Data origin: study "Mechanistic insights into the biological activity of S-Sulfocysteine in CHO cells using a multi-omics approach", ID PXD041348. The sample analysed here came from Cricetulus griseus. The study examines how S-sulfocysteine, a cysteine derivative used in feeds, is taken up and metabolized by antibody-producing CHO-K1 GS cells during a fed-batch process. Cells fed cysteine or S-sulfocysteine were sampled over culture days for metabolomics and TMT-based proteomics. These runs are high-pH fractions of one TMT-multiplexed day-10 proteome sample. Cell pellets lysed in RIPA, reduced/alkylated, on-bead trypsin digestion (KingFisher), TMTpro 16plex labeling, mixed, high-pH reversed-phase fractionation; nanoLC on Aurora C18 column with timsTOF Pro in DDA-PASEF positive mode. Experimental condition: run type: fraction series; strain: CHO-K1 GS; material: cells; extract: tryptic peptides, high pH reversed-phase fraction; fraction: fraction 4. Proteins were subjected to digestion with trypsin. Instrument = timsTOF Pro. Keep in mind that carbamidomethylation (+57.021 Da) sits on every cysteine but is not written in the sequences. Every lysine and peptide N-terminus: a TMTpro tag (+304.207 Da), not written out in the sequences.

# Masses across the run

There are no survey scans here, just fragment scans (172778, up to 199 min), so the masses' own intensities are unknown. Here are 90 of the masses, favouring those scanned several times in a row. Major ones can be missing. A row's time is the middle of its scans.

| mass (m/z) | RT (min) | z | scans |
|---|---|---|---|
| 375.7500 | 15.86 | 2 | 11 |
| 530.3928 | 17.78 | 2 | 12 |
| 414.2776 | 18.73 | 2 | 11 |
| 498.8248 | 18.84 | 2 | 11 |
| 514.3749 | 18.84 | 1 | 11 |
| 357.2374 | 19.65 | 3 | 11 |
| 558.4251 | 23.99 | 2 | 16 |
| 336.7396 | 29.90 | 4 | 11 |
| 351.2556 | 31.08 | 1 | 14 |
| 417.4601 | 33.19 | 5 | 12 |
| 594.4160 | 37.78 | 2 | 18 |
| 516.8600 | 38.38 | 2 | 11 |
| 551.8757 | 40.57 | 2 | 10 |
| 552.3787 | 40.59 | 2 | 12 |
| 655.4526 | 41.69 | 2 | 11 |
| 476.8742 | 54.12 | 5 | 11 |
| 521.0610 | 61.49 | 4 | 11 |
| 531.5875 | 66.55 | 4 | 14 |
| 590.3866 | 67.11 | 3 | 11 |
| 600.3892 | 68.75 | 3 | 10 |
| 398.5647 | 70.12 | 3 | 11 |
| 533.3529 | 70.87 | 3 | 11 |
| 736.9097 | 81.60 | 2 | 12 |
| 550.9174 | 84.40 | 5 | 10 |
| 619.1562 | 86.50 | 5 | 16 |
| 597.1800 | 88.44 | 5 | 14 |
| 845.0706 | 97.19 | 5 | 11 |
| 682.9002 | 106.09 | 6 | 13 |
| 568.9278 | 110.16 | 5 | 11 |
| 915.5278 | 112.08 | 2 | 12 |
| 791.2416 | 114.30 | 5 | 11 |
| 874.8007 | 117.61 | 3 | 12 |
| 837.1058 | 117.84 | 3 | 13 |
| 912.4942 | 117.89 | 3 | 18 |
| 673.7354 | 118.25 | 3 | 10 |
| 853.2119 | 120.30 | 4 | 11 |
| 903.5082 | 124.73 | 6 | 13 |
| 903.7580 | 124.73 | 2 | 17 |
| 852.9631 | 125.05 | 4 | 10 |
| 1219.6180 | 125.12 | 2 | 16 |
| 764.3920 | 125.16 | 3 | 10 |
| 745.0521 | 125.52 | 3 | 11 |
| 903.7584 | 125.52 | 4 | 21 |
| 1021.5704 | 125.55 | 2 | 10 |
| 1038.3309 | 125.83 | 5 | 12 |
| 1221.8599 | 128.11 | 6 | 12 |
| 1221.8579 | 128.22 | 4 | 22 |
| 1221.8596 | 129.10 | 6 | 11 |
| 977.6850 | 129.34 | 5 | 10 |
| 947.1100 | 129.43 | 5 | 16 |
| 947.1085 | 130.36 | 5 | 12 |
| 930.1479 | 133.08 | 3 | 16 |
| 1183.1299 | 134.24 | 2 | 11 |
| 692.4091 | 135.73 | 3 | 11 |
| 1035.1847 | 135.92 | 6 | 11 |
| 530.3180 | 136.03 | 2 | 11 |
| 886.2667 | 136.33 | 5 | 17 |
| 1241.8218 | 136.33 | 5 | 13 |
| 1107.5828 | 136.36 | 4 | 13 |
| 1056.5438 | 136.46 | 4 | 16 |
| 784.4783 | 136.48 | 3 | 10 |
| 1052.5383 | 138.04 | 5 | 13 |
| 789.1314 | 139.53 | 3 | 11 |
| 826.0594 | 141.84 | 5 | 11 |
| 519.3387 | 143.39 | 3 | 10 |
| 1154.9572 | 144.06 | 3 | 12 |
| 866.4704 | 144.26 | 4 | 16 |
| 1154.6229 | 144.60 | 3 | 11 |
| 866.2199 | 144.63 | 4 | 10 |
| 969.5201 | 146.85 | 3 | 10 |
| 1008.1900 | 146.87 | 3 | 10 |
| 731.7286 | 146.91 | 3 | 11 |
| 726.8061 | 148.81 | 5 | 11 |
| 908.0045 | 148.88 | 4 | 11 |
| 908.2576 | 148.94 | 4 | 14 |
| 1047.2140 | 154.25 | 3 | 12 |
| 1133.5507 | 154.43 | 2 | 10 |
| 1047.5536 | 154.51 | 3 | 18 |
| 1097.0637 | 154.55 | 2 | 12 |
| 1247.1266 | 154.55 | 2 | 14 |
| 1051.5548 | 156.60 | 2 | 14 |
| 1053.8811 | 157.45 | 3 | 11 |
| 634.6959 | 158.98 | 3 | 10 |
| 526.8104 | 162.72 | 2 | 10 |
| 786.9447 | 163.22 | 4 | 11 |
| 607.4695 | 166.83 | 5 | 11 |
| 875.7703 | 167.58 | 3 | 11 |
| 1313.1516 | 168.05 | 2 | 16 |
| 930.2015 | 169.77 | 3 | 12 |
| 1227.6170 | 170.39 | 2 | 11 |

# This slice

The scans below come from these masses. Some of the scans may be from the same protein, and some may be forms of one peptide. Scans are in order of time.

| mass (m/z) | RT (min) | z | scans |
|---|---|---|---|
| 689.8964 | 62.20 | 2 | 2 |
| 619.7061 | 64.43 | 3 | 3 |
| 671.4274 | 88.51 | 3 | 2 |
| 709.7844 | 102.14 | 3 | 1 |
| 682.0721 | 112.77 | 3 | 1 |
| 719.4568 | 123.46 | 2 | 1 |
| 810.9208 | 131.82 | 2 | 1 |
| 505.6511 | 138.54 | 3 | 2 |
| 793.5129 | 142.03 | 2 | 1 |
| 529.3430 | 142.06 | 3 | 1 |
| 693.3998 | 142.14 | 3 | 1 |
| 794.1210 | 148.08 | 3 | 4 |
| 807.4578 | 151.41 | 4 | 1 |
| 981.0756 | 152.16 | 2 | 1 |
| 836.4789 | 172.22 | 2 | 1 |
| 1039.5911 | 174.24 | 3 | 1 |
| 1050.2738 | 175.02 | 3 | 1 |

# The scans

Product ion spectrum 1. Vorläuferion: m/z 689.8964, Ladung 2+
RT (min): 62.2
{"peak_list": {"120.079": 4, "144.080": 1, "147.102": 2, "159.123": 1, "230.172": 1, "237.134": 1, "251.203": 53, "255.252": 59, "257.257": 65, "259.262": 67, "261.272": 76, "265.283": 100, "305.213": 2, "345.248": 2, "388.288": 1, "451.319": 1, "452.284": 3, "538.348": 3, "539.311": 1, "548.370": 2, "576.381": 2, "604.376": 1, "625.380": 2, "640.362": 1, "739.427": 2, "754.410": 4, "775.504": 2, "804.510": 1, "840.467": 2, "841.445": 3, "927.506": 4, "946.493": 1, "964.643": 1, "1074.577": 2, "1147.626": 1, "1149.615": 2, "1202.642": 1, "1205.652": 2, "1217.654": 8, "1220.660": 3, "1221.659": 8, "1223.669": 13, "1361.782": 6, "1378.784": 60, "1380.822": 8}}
Proposed sequence: FSTNSSK
Probability: 90%
Explained peaks: 120.079 [immonium F], 305.213 [tag ion], 451.319 [y1], 452.284 [b1], 538.348 [y2], 539.311 [b2], 625.380 [y3], 640.362 [b3], 739.427 [y4], 754.410 [b4], 840.467 [y5], 841.445 [b5], 927.506 [y6], 1378.784 [precursor]

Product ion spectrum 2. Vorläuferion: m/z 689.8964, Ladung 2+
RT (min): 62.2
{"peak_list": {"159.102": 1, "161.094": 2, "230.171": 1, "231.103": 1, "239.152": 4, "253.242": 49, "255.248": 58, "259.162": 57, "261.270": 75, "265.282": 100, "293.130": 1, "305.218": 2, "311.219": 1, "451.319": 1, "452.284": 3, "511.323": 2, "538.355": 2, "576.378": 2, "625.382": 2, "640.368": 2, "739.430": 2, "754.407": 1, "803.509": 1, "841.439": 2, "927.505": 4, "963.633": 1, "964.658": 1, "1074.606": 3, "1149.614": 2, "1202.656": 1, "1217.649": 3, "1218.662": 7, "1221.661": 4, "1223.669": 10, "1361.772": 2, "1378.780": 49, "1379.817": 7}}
The same precursor as scan 1 and at about the same time. Shared peaks include scan 1's b3, b4, b5, y1, y2, y3, y4 and y6.
Proposed sequence: FSTNSSK
Probability: 90%
Explained peaks: 451.319 [y1], 452.284 [b1], 511.323 [a2], 538.355 [y2], 625.382 [y3], 640.368 [b3], 739.430 [y4], 754.407 [b4], 841.439 [b5], 927.505 [y6], 1378.780 [precursor]

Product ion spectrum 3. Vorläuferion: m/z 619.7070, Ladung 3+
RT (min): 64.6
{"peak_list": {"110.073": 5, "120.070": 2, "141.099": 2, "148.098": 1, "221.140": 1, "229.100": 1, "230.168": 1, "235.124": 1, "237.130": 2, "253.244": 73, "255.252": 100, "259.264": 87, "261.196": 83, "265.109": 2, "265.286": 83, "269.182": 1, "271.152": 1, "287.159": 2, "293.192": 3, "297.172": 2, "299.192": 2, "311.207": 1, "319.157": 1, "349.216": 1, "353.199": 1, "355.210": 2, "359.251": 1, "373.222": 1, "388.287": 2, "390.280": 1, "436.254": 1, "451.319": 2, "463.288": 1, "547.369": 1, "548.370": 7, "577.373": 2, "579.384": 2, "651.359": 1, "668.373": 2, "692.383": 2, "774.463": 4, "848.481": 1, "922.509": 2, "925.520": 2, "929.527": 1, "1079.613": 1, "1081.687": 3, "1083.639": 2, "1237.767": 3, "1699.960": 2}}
Proposed sequence: MTNKPEPK
Probability: 90%
Explained peaks: 436.254 [b1], 451.319 [y1], 548.370 [y2], 774.463 [y4], 1083.639 [b4]

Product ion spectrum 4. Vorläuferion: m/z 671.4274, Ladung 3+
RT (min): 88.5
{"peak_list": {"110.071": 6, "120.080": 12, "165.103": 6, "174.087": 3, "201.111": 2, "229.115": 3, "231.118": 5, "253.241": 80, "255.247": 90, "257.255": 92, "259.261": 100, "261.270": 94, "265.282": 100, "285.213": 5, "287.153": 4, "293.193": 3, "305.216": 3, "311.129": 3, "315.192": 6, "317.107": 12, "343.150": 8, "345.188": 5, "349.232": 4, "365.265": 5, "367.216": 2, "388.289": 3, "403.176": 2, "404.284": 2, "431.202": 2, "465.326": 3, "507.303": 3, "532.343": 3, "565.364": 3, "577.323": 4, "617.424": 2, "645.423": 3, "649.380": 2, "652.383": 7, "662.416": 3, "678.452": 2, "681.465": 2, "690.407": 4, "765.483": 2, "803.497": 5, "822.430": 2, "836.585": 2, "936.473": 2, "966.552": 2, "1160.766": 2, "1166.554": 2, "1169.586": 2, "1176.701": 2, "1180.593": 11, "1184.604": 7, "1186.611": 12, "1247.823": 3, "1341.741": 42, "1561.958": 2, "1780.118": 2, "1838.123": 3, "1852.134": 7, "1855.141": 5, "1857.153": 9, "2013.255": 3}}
Proposed sequence: VKPLNSLSNK
Probability: 90%
Explained peaks: 305.216 [tag ion], 404.284 [b1], 565.364 [y2], 765.483 [y4], 836.585 [b2], 966.552 [y6], 1160.766 [b5], 1176.701 [y8], 1561.958 [b9]

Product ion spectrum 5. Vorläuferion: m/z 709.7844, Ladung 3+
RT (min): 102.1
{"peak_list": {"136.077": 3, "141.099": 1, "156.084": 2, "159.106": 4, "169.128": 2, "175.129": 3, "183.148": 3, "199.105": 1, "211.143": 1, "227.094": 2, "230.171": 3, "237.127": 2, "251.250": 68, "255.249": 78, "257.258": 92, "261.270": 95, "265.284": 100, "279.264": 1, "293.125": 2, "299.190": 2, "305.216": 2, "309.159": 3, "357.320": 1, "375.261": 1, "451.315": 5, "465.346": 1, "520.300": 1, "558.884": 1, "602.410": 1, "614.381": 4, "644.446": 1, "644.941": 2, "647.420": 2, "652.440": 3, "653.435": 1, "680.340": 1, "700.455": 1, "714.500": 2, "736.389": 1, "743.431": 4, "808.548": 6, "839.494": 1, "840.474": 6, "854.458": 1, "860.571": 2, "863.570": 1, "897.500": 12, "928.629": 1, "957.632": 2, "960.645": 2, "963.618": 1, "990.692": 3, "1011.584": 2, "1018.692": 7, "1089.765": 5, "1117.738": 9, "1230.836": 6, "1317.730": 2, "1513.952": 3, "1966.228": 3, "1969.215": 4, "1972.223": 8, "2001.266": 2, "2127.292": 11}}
Proposed sequence: AKPLVLGPEYK
Probability: 90%
Explained peaks: 136.077 [immonium Y], 451.315 [y1], 614.381 [y2], 644.446 [b7^2], 743.431 [y3], 808.548 [b2], 840.474 [y4], 897.500 [y5], 990.692 [a4], 1018.692 [b4], 1089.765 [a5], 1117.738 [b5], 1230.836 [b6], 1513.952 [b9]

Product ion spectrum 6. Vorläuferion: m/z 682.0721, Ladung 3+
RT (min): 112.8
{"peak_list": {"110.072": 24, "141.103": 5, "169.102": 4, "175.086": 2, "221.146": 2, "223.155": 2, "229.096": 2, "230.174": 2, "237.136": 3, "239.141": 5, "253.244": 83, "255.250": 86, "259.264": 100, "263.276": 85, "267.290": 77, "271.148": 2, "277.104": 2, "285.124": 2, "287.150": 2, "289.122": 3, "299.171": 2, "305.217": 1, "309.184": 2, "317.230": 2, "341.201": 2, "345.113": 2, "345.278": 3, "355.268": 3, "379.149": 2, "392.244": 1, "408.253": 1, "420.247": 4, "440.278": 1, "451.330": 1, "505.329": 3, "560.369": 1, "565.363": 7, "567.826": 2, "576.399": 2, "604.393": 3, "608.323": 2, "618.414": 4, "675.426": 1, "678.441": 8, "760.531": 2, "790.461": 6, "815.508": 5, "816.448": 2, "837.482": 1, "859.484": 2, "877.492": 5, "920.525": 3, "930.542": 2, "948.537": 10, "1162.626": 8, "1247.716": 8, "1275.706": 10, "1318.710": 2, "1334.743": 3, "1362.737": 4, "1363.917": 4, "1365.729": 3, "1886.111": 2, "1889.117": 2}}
Proposed sequence: SLLGDSAPALHLNK
Probability: 90%
Explained peaks: 110.072 [immonium H], 392.244 [b1], 408.253 [y4^2], 505.329 [b2], 565.363 [y2], 618.414 [b3], 675.426 [b4], 678.441 [y3], 790.461 [b5], 815.508 [y4], 859.484 [b6-H2O], 877.492 [b6], 948.537 [b7]

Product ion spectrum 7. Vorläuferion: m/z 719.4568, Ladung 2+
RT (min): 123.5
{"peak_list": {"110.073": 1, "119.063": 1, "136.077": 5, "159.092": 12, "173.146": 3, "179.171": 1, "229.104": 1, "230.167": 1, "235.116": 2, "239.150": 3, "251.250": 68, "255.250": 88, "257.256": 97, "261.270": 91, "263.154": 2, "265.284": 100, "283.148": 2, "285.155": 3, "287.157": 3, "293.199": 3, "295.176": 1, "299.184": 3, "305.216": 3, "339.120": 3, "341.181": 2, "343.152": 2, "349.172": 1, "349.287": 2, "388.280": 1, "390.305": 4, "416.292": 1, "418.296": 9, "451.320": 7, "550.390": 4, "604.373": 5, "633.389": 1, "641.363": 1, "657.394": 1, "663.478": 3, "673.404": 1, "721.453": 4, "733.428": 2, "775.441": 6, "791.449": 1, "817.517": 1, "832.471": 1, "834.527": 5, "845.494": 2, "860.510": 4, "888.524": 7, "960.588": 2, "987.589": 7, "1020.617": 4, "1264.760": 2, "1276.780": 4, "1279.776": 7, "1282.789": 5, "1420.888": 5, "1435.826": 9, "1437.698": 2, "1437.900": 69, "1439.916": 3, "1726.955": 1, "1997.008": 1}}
Proposed sequence: LWNGLVK
Probability: 90%
Explained peaks: 159.092 [immonium W], 305.216 [tag ion], 390.305 [a1], 418.296 [b1], 451.320 [y1], 550.390 [y2], 604.373 [b2], 663.478 [y3], 775.441 [b4], 817.517 [y5-NH3], 834.527 [y5], 888.524 [b5], 987.589 [b6], 1020.617 [y6], 1437.900 [precursor]

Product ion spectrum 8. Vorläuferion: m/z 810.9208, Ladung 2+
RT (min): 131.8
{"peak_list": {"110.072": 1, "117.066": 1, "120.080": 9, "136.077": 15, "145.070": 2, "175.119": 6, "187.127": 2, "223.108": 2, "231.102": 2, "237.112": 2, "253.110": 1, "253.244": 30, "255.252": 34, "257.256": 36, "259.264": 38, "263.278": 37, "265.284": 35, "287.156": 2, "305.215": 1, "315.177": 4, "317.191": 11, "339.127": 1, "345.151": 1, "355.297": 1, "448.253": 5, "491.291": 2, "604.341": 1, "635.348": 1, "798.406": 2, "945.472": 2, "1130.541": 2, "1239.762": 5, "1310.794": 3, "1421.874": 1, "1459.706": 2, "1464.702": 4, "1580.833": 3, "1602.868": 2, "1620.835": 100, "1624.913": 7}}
Proposed sequence: WGSYFIDSVSR
Probability: 90%
Explained peaks: 120.080 [immonium F], 136.077 [immonium Y], 175.119 [y1], 305.215 [tag ion], 448.253 [y4], 491.291 [b1], 635.348 [b3], 798.406 [b4], 945.472 [b5], 1130.541 [y10], 1620.835 [precursor]

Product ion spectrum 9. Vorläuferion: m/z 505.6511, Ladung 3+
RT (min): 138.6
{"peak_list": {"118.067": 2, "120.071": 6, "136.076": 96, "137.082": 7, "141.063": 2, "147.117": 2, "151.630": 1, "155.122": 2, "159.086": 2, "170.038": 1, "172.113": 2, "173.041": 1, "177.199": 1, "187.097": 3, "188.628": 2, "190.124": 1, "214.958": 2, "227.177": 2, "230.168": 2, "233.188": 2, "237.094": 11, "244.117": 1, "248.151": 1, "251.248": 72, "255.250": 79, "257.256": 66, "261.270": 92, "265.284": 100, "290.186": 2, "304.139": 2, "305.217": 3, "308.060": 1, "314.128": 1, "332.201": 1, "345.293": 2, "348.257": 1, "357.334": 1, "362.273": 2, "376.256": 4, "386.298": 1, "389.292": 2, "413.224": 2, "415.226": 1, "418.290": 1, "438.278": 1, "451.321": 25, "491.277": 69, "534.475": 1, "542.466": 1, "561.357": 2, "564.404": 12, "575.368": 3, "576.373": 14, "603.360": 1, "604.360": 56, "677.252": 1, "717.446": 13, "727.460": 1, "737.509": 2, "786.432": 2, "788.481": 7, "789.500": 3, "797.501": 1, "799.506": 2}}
Proposed sequence: ADLIAYLK
Probability: 99%
Explained peaks: 136.076 [immonium Y], 348.257 [a1], 376.256 [b1], 451.321 [y1], 491.277 [b2], 564.404 [y2], 576.373 [a3], 604.360 [b3], 717.446 [b4], 727.460 [y3], 788.481 [b5]

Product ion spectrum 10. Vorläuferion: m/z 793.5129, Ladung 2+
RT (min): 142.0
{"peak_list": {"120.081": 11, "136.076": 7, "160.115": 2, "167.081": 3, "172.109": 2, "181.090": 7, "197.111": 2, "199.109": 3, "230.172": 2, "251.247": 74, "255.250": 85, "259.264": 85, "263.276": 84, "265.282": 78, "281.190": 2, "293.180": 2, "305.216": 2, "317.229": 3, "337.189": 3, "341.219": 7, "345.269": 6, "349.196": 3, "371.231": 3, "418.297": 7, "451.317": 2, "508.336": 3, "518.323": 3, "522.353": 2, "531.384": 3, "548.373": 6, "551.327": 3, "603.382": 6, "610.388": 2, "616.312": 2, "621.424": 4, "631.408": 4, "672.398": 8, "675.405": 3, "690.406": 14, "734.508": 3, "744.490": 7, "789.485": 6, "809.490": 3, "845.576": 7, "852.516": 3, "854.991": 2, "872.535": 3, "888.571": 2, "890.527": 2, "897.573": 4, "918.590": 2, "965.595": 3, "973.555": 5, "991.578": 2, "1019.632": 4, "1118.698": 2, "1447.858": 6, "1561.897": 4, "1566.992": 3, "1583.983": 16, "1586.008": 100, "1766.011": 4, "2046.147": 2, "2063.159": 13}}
Proposed sequence: LLGTYILGK
Probability: 90%
Explained peaks: 136.076 [immonium Y], 305.216 [tag ion], 418.297 [b1], 451.317 [y1], 508.336 [y2], 531.384 [b2], 621.424 [y3], 734.508 [y4], 852.516 [b5], 897.573 [y5], 965.595 [b6], 1586.008 [precursor]

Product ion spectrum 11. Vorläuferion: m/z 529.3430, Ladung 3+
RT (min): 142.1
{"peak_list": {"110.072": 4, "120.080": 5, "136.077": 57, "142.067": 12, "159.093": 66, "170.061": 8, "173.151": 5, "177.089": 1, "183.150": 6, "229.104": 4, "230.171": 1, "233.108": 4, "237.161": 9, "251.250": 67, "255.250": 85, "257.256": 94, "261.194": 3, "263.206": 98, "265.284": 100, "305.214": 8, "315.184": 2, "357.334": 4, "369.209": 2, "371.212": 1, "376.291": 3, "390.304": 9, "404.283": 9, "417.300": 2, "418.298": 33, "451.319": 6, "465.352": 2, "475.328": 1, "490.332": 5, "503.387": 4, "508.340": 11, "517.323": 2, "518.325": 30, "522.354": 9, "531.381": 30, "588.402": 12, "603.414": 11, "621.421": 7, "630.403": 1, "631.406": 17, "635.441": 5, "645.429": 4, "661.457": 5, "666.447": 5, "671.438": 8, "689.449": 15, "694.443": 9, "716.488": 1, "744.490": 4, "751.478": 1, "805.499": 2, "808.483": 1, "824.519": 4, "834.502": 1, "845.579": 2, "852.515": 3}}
Same neutral mass as scan 10, in a different charge state and at about the same time. Recurring here: scan 10's b1, b2, b5, y1, y2 and y3.
Proposed sequence: LLGTYILGK
Probability: 99%
Explained peaks: 136.077 [immonium Y], 305.214 [tag ion], 390.304 [a1], 418.298 [b1], 451.319 [y1], 490.332 [y2-H2O], 503.387 [a2], 508.340 [y2], 531.381 [b2], 588.402 [b3], 603.414 [y3-H2O], 621.421 [y3], 661.457 [a4], 671.438 [b4-H2O], 689.449 [b4], 824.519 [a5], 834.502 [b5-H2O], 852.515 [b5]

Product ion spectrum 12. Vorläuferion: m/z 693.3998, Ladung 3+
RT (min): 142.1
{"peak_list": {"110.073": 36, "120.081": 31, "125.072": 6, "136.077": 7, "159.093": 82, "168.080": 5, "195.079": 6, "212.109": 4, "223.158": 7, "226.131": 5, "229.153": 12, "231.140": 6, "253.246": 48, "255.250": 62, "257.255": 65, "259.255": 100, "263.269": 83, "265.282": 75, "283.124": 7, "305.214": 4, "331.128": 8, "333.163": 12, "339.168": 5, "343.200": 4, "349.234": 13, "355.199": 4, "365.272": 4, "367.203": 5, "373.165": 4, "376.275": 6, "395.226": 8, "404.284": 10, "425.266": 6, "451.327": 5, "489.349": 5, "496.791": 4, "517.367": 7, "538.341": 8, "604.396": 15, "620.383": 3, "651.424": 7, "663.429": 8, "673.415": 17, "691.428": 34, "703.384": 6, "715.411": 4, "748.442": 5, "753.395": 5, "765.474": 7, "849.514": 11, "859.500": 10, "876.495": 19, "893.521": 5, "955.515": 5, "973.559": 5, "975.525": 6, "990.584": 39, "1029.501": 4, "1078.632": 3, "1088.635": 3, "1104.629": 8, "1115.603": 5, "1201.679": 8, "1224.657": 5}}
Proposed sequence: VISSWPNPQNLLHIR
Probability: 99%
Explained peaks: 110.073 [immonium H], 159.093 [immonium W], 305.214 [tag ion], 404.284 [b1], 425.266 [y3], 517.367 [b2], 538.341 [y4], 604.396 [b3], 651.424 [y5], 673.415 [b4-H2O], 691.428 [b4], 703.384 [internal PQNLLH], 748.442 [y6-NH3], 765.474 [y6], 859.500 [b5-H2O], 876.495 [y7-NH3], 893.521 [y7], 973.559 [y8-NH3], 990.584 [y8], 1104.629 [y9], 1201.679 [y10]

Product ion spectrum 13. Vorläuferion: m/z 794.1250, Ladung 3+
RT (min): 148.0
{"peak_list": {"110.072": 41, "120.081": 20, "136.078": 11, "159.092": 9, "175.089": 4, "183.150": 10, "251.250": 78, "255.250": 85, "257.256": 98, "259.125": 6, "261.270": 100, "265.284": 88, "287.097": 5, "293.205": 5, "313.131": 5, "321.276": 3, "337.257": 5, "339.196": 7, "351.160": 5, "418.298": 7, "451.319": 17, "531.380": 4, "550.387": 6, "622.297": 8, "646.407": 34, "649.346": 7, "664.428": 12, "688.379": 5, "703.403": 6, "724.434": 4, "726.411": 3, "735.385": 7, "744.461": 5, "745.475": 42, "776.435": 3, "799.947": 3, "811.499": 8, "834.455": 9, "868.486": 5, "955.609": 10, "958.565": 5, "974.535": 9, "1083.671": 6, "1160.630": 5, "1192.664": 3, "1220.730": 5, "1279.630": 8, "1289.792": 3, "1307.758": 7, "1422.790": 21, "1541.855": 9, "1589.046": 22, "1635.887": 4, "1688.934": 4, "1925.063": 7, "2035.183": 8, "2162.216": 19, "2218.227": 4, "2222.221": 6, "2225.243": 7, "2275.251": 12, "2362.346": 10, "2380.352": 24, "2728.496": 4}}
Proposed sequence: ILDVPLQHSDFFNVK
Probability: 99%
Explained peaks: 110.072 [immonium H], 120.081 [immonium F], 418.298 [b1], 451.319 [y1], 531.380 [b2], 550.387 [y2], 646.407 [b3], 649.346 [y8^2], 664.428 [y3], 745.475 [b4], 811.499 [y4], 955.609 [b6], 958.565 [y5], 1083.671 [b7], 1160.630 [y7], 1220.730 [b8], 1307.758 [b9], 1422.790 [b10], 1635.887 [y11], 2380.352 [precursor]

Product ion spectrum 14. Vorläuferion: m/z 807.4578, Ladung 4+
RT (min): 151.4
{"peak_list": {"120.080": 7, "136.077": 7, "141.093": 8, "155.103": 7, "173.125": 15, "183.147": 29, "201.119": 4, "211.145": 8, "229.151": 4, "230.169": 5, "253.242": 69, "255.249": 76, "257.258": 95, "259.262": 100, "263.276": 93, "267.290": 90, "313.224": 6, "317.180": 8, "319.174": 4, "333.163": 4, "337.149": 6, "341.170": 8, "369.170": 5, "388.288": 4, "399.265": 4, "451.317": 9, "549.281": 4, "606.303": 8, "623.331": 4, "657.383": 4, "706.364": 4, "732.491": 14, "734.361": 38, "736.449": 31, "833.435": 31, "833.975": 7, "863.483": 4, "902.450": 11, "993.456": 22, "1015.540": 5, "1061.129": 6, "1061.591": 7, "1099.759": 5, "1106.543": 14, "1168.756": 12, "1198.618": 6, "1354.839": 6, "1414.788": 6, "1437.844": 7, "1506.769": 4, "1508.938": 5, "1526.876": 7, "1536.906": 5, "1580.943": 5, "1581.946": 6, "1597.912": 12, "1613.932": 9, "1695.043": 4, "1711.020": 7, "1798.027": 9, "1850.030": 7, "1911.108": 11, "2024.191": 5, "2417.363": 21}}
Proposed sequence: EDGQVCLPLISIENWKPSTK
Probability: 99%
Explained peaks: 451.317 [y1], 549.281 [b2], 606.303 [b3], 706.364 [a4], 734.361 [b4], 736.449 [y4], 833.435 [b5], 993.456 [b6], 1061.129 [y13^2], 1106.543 [b7], 1168.756 [y5], 1354.839 [y6], 1597.912 [y8], 1798.027 [y10], 1911.108 [y11], 2024.191 [y12]

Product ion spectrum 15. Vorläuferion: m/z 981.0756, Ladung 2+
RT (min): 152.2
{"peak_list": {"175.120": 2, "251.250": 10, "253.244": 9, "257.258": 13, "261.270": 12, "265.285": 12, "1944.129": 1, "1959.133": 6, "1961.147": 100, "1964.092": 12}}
Proposed sequence: GGLLTNAQLLFGPTVR
Probability: 60%
Not ruled out: anything else (prob. 40%)
Explained peaks: 175.120 [y1], 1961.147 [precursor]

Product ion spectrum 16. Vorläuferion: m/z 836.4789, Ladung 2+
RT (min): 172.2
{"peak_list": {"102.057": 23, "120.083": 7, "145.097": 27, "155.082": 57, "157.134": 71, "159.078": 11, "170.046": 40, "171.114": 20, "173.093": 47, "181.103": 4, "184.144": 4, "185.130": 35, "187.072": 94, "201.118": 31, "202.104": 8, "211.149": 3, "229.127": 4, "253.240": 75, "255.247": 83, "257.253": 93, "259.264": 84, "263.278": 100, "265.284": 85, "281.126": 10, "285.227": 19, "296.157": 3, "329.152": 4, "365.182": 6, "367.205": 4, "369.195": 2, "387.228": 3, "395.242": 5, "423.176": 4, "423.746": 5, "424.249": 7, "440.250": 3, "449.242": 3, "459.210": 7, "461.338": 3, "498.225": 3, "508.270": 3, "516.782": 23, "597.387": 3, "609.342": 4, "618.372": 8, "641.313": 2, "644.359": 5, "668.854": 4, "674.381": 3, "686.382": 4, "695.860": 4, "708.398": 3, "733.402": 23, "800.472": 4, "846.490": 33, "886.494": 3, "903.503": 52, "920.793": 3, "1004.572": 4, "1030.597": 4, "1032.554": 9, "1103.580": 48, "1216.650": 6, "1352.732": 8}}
Proposed sequence: unidentified

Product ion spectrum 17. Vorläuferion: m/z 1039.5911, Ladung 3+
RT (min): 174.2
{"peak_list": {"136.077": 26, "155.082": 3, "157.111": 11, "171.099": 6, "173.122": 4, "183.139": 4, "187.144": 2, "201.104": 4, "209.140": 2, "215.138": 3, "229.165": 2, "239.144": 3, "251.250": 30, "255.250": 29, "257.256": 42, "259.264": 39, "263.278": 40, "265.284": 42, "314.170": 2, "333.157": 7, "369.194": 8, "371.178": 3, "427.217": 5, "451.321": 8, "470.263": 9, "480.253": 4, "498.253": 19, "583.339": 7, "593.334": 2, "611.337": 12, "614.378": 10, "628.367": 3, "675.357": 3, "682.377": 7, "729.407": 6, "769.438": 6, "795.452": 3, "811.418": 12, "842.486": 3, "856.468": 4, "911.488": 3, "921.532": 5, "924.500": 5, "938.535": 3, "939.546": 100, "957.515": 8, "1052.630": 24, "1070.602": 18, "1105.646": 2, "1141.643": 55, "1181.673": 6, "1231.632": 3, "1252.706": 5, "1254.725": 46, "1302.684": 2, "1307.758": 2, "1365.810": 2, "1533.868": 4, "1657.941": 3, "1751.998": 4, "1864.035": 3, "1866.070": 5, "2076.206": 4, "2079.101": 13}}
Proposed sequence: ISTYSTIAIPSLEAIAELPLDYK
Probability: 99%
Explained peaks: 136.077 [immonium Y], 187.144 [internal TI-CO], 215.138 [internal TI], 314.170 [internal LEA], 427.217 [internal PSLE], 451.321 [y1], 498.253 [internal PSLEA], 611.337 [internal PSLEAI], 614.378 [y2], 729.407 [y3], 769.438 [b4], 842.486 [y4], 856.468 [b5], 921.532 [y5-H2O], 939.546 [y5], 957.515 [b6], 1052.630 [y6], 1070.602 [b7], 1141.643 [b8], 1181.673 [y7], 1252.706 [y8], 1254.725 [b9], 1365.810 [y9], 1533.868 [b12-H2O], 1751.998 [b14]

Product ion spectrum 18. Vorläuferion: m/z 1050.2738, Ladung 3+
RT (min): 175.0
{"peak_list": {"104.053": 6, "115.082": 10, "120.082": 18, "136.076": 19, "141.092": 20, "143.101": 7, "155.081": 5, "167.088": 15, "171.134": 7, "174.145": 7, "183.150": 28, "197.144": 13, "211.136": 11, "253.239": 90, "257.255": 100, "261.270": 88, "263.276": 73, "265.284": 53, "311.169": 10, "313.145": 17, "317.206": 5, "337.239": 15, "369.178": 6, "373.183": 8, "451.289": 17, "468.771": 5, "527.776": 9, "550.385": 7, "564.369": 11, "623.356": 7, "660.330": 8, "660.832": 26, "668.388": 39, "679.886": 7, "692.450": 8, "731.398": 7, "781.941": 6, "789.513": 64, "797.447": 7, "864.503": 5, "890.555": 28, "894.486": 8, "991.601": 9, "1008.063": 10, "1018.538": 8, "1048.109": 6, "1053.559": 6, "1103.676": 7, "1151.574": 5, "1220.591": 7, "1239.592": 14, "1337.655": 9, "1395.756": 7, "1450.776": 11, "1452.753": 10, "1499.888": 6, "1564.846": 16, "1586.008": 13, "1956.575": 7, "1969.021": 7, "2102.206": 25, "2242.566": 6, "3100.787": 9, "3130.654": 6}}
Proposed sequence: YSLPECPSVILPIQIMLTPLQK
Probability: 90%
Explained peaks: 104.053 [immonium M], 136.076 [immonium Y], 668.388 [b3], 692.450 [y3], 789.513 [y4], 890.555 [y5], 894.486 [b5], 1151.574 [b7], 1220.591 [b8-H2O], 1337.655 [b9], 1450.776 [b10]

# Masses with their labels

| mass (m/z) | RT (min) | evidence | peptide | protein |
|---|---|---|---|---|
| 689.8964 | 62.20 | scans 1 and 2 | FSTNSSK | Nt5dc1 |
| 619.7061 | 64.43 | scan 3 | MTNKPEPK | Nt5dc1 |
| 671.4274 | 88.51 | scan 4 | VKPLNSLSNK | Nt5dc1 |
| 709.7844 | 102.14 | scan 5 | AKPLVLGPEYK | Galnt7 |
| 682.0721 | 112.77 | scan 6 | SLLGDSAPALHLNK | Agfg1 |
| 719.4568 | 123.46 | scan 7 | LWNGLVK | Galnt7 |
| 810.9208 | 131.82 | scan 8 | WGSYFIDSVSR | Nt5dc1 |
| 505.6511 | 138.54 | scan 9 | ADLIAYLK | Cytochrome c, somatic (A0A8C2LSW0) |
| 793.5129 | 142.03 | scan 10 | LLGTYILGK | Nt5dc1 |
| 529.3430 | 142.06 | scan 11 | LLGTYILGK | Nt5dc1 |
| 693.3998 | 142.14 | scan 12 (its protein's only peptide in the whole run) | VISSWPNPQNLLHIR | Glmp (rests on one peptide) |
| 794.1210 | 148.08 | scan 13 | ILDVPLQHSDFFNVK | Mrps2 |
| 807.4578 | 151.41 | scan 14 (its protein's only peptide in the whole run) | EDGQVCLPLISIENWKPSTK | Ube2l6 (rests on one peptide) |
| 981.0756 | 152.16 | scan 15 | GGLLTNAQLLFGPTVR (uncertain) | Mrps2, if the peptide is right |
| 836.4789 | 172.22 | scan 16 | no label | - |
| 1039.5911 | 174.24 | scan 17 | ISTYSTIAIPSLEAIAELPLDYK | Nt5dc1 |
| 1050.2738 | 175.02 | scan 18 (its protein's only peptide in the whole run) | YSLPECPSVILPIQIMLTPLQK | RAD50-interacting protein 1 (A0A061IIM7) (rests on one peptide) |

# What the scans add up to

- Scans 1, 2, 3, 4, 8, 10, 11 and 17: 6 peptides of 5'-nucleotidase domain-containing protein 1 (Nt5dc1, A0A8C2MJB2). These scans cover residues 234-242, 306-313, 367-387, 404-426 and 430-436 of its 462 residues.
- Scans 5 and 7: 2 peptides of Polypeptide N-acetylgalactosaminyltransferase (Galnt7, A0A8C2LPC3). These scans cover residues 153-163 and 264-270 of its 657 residues.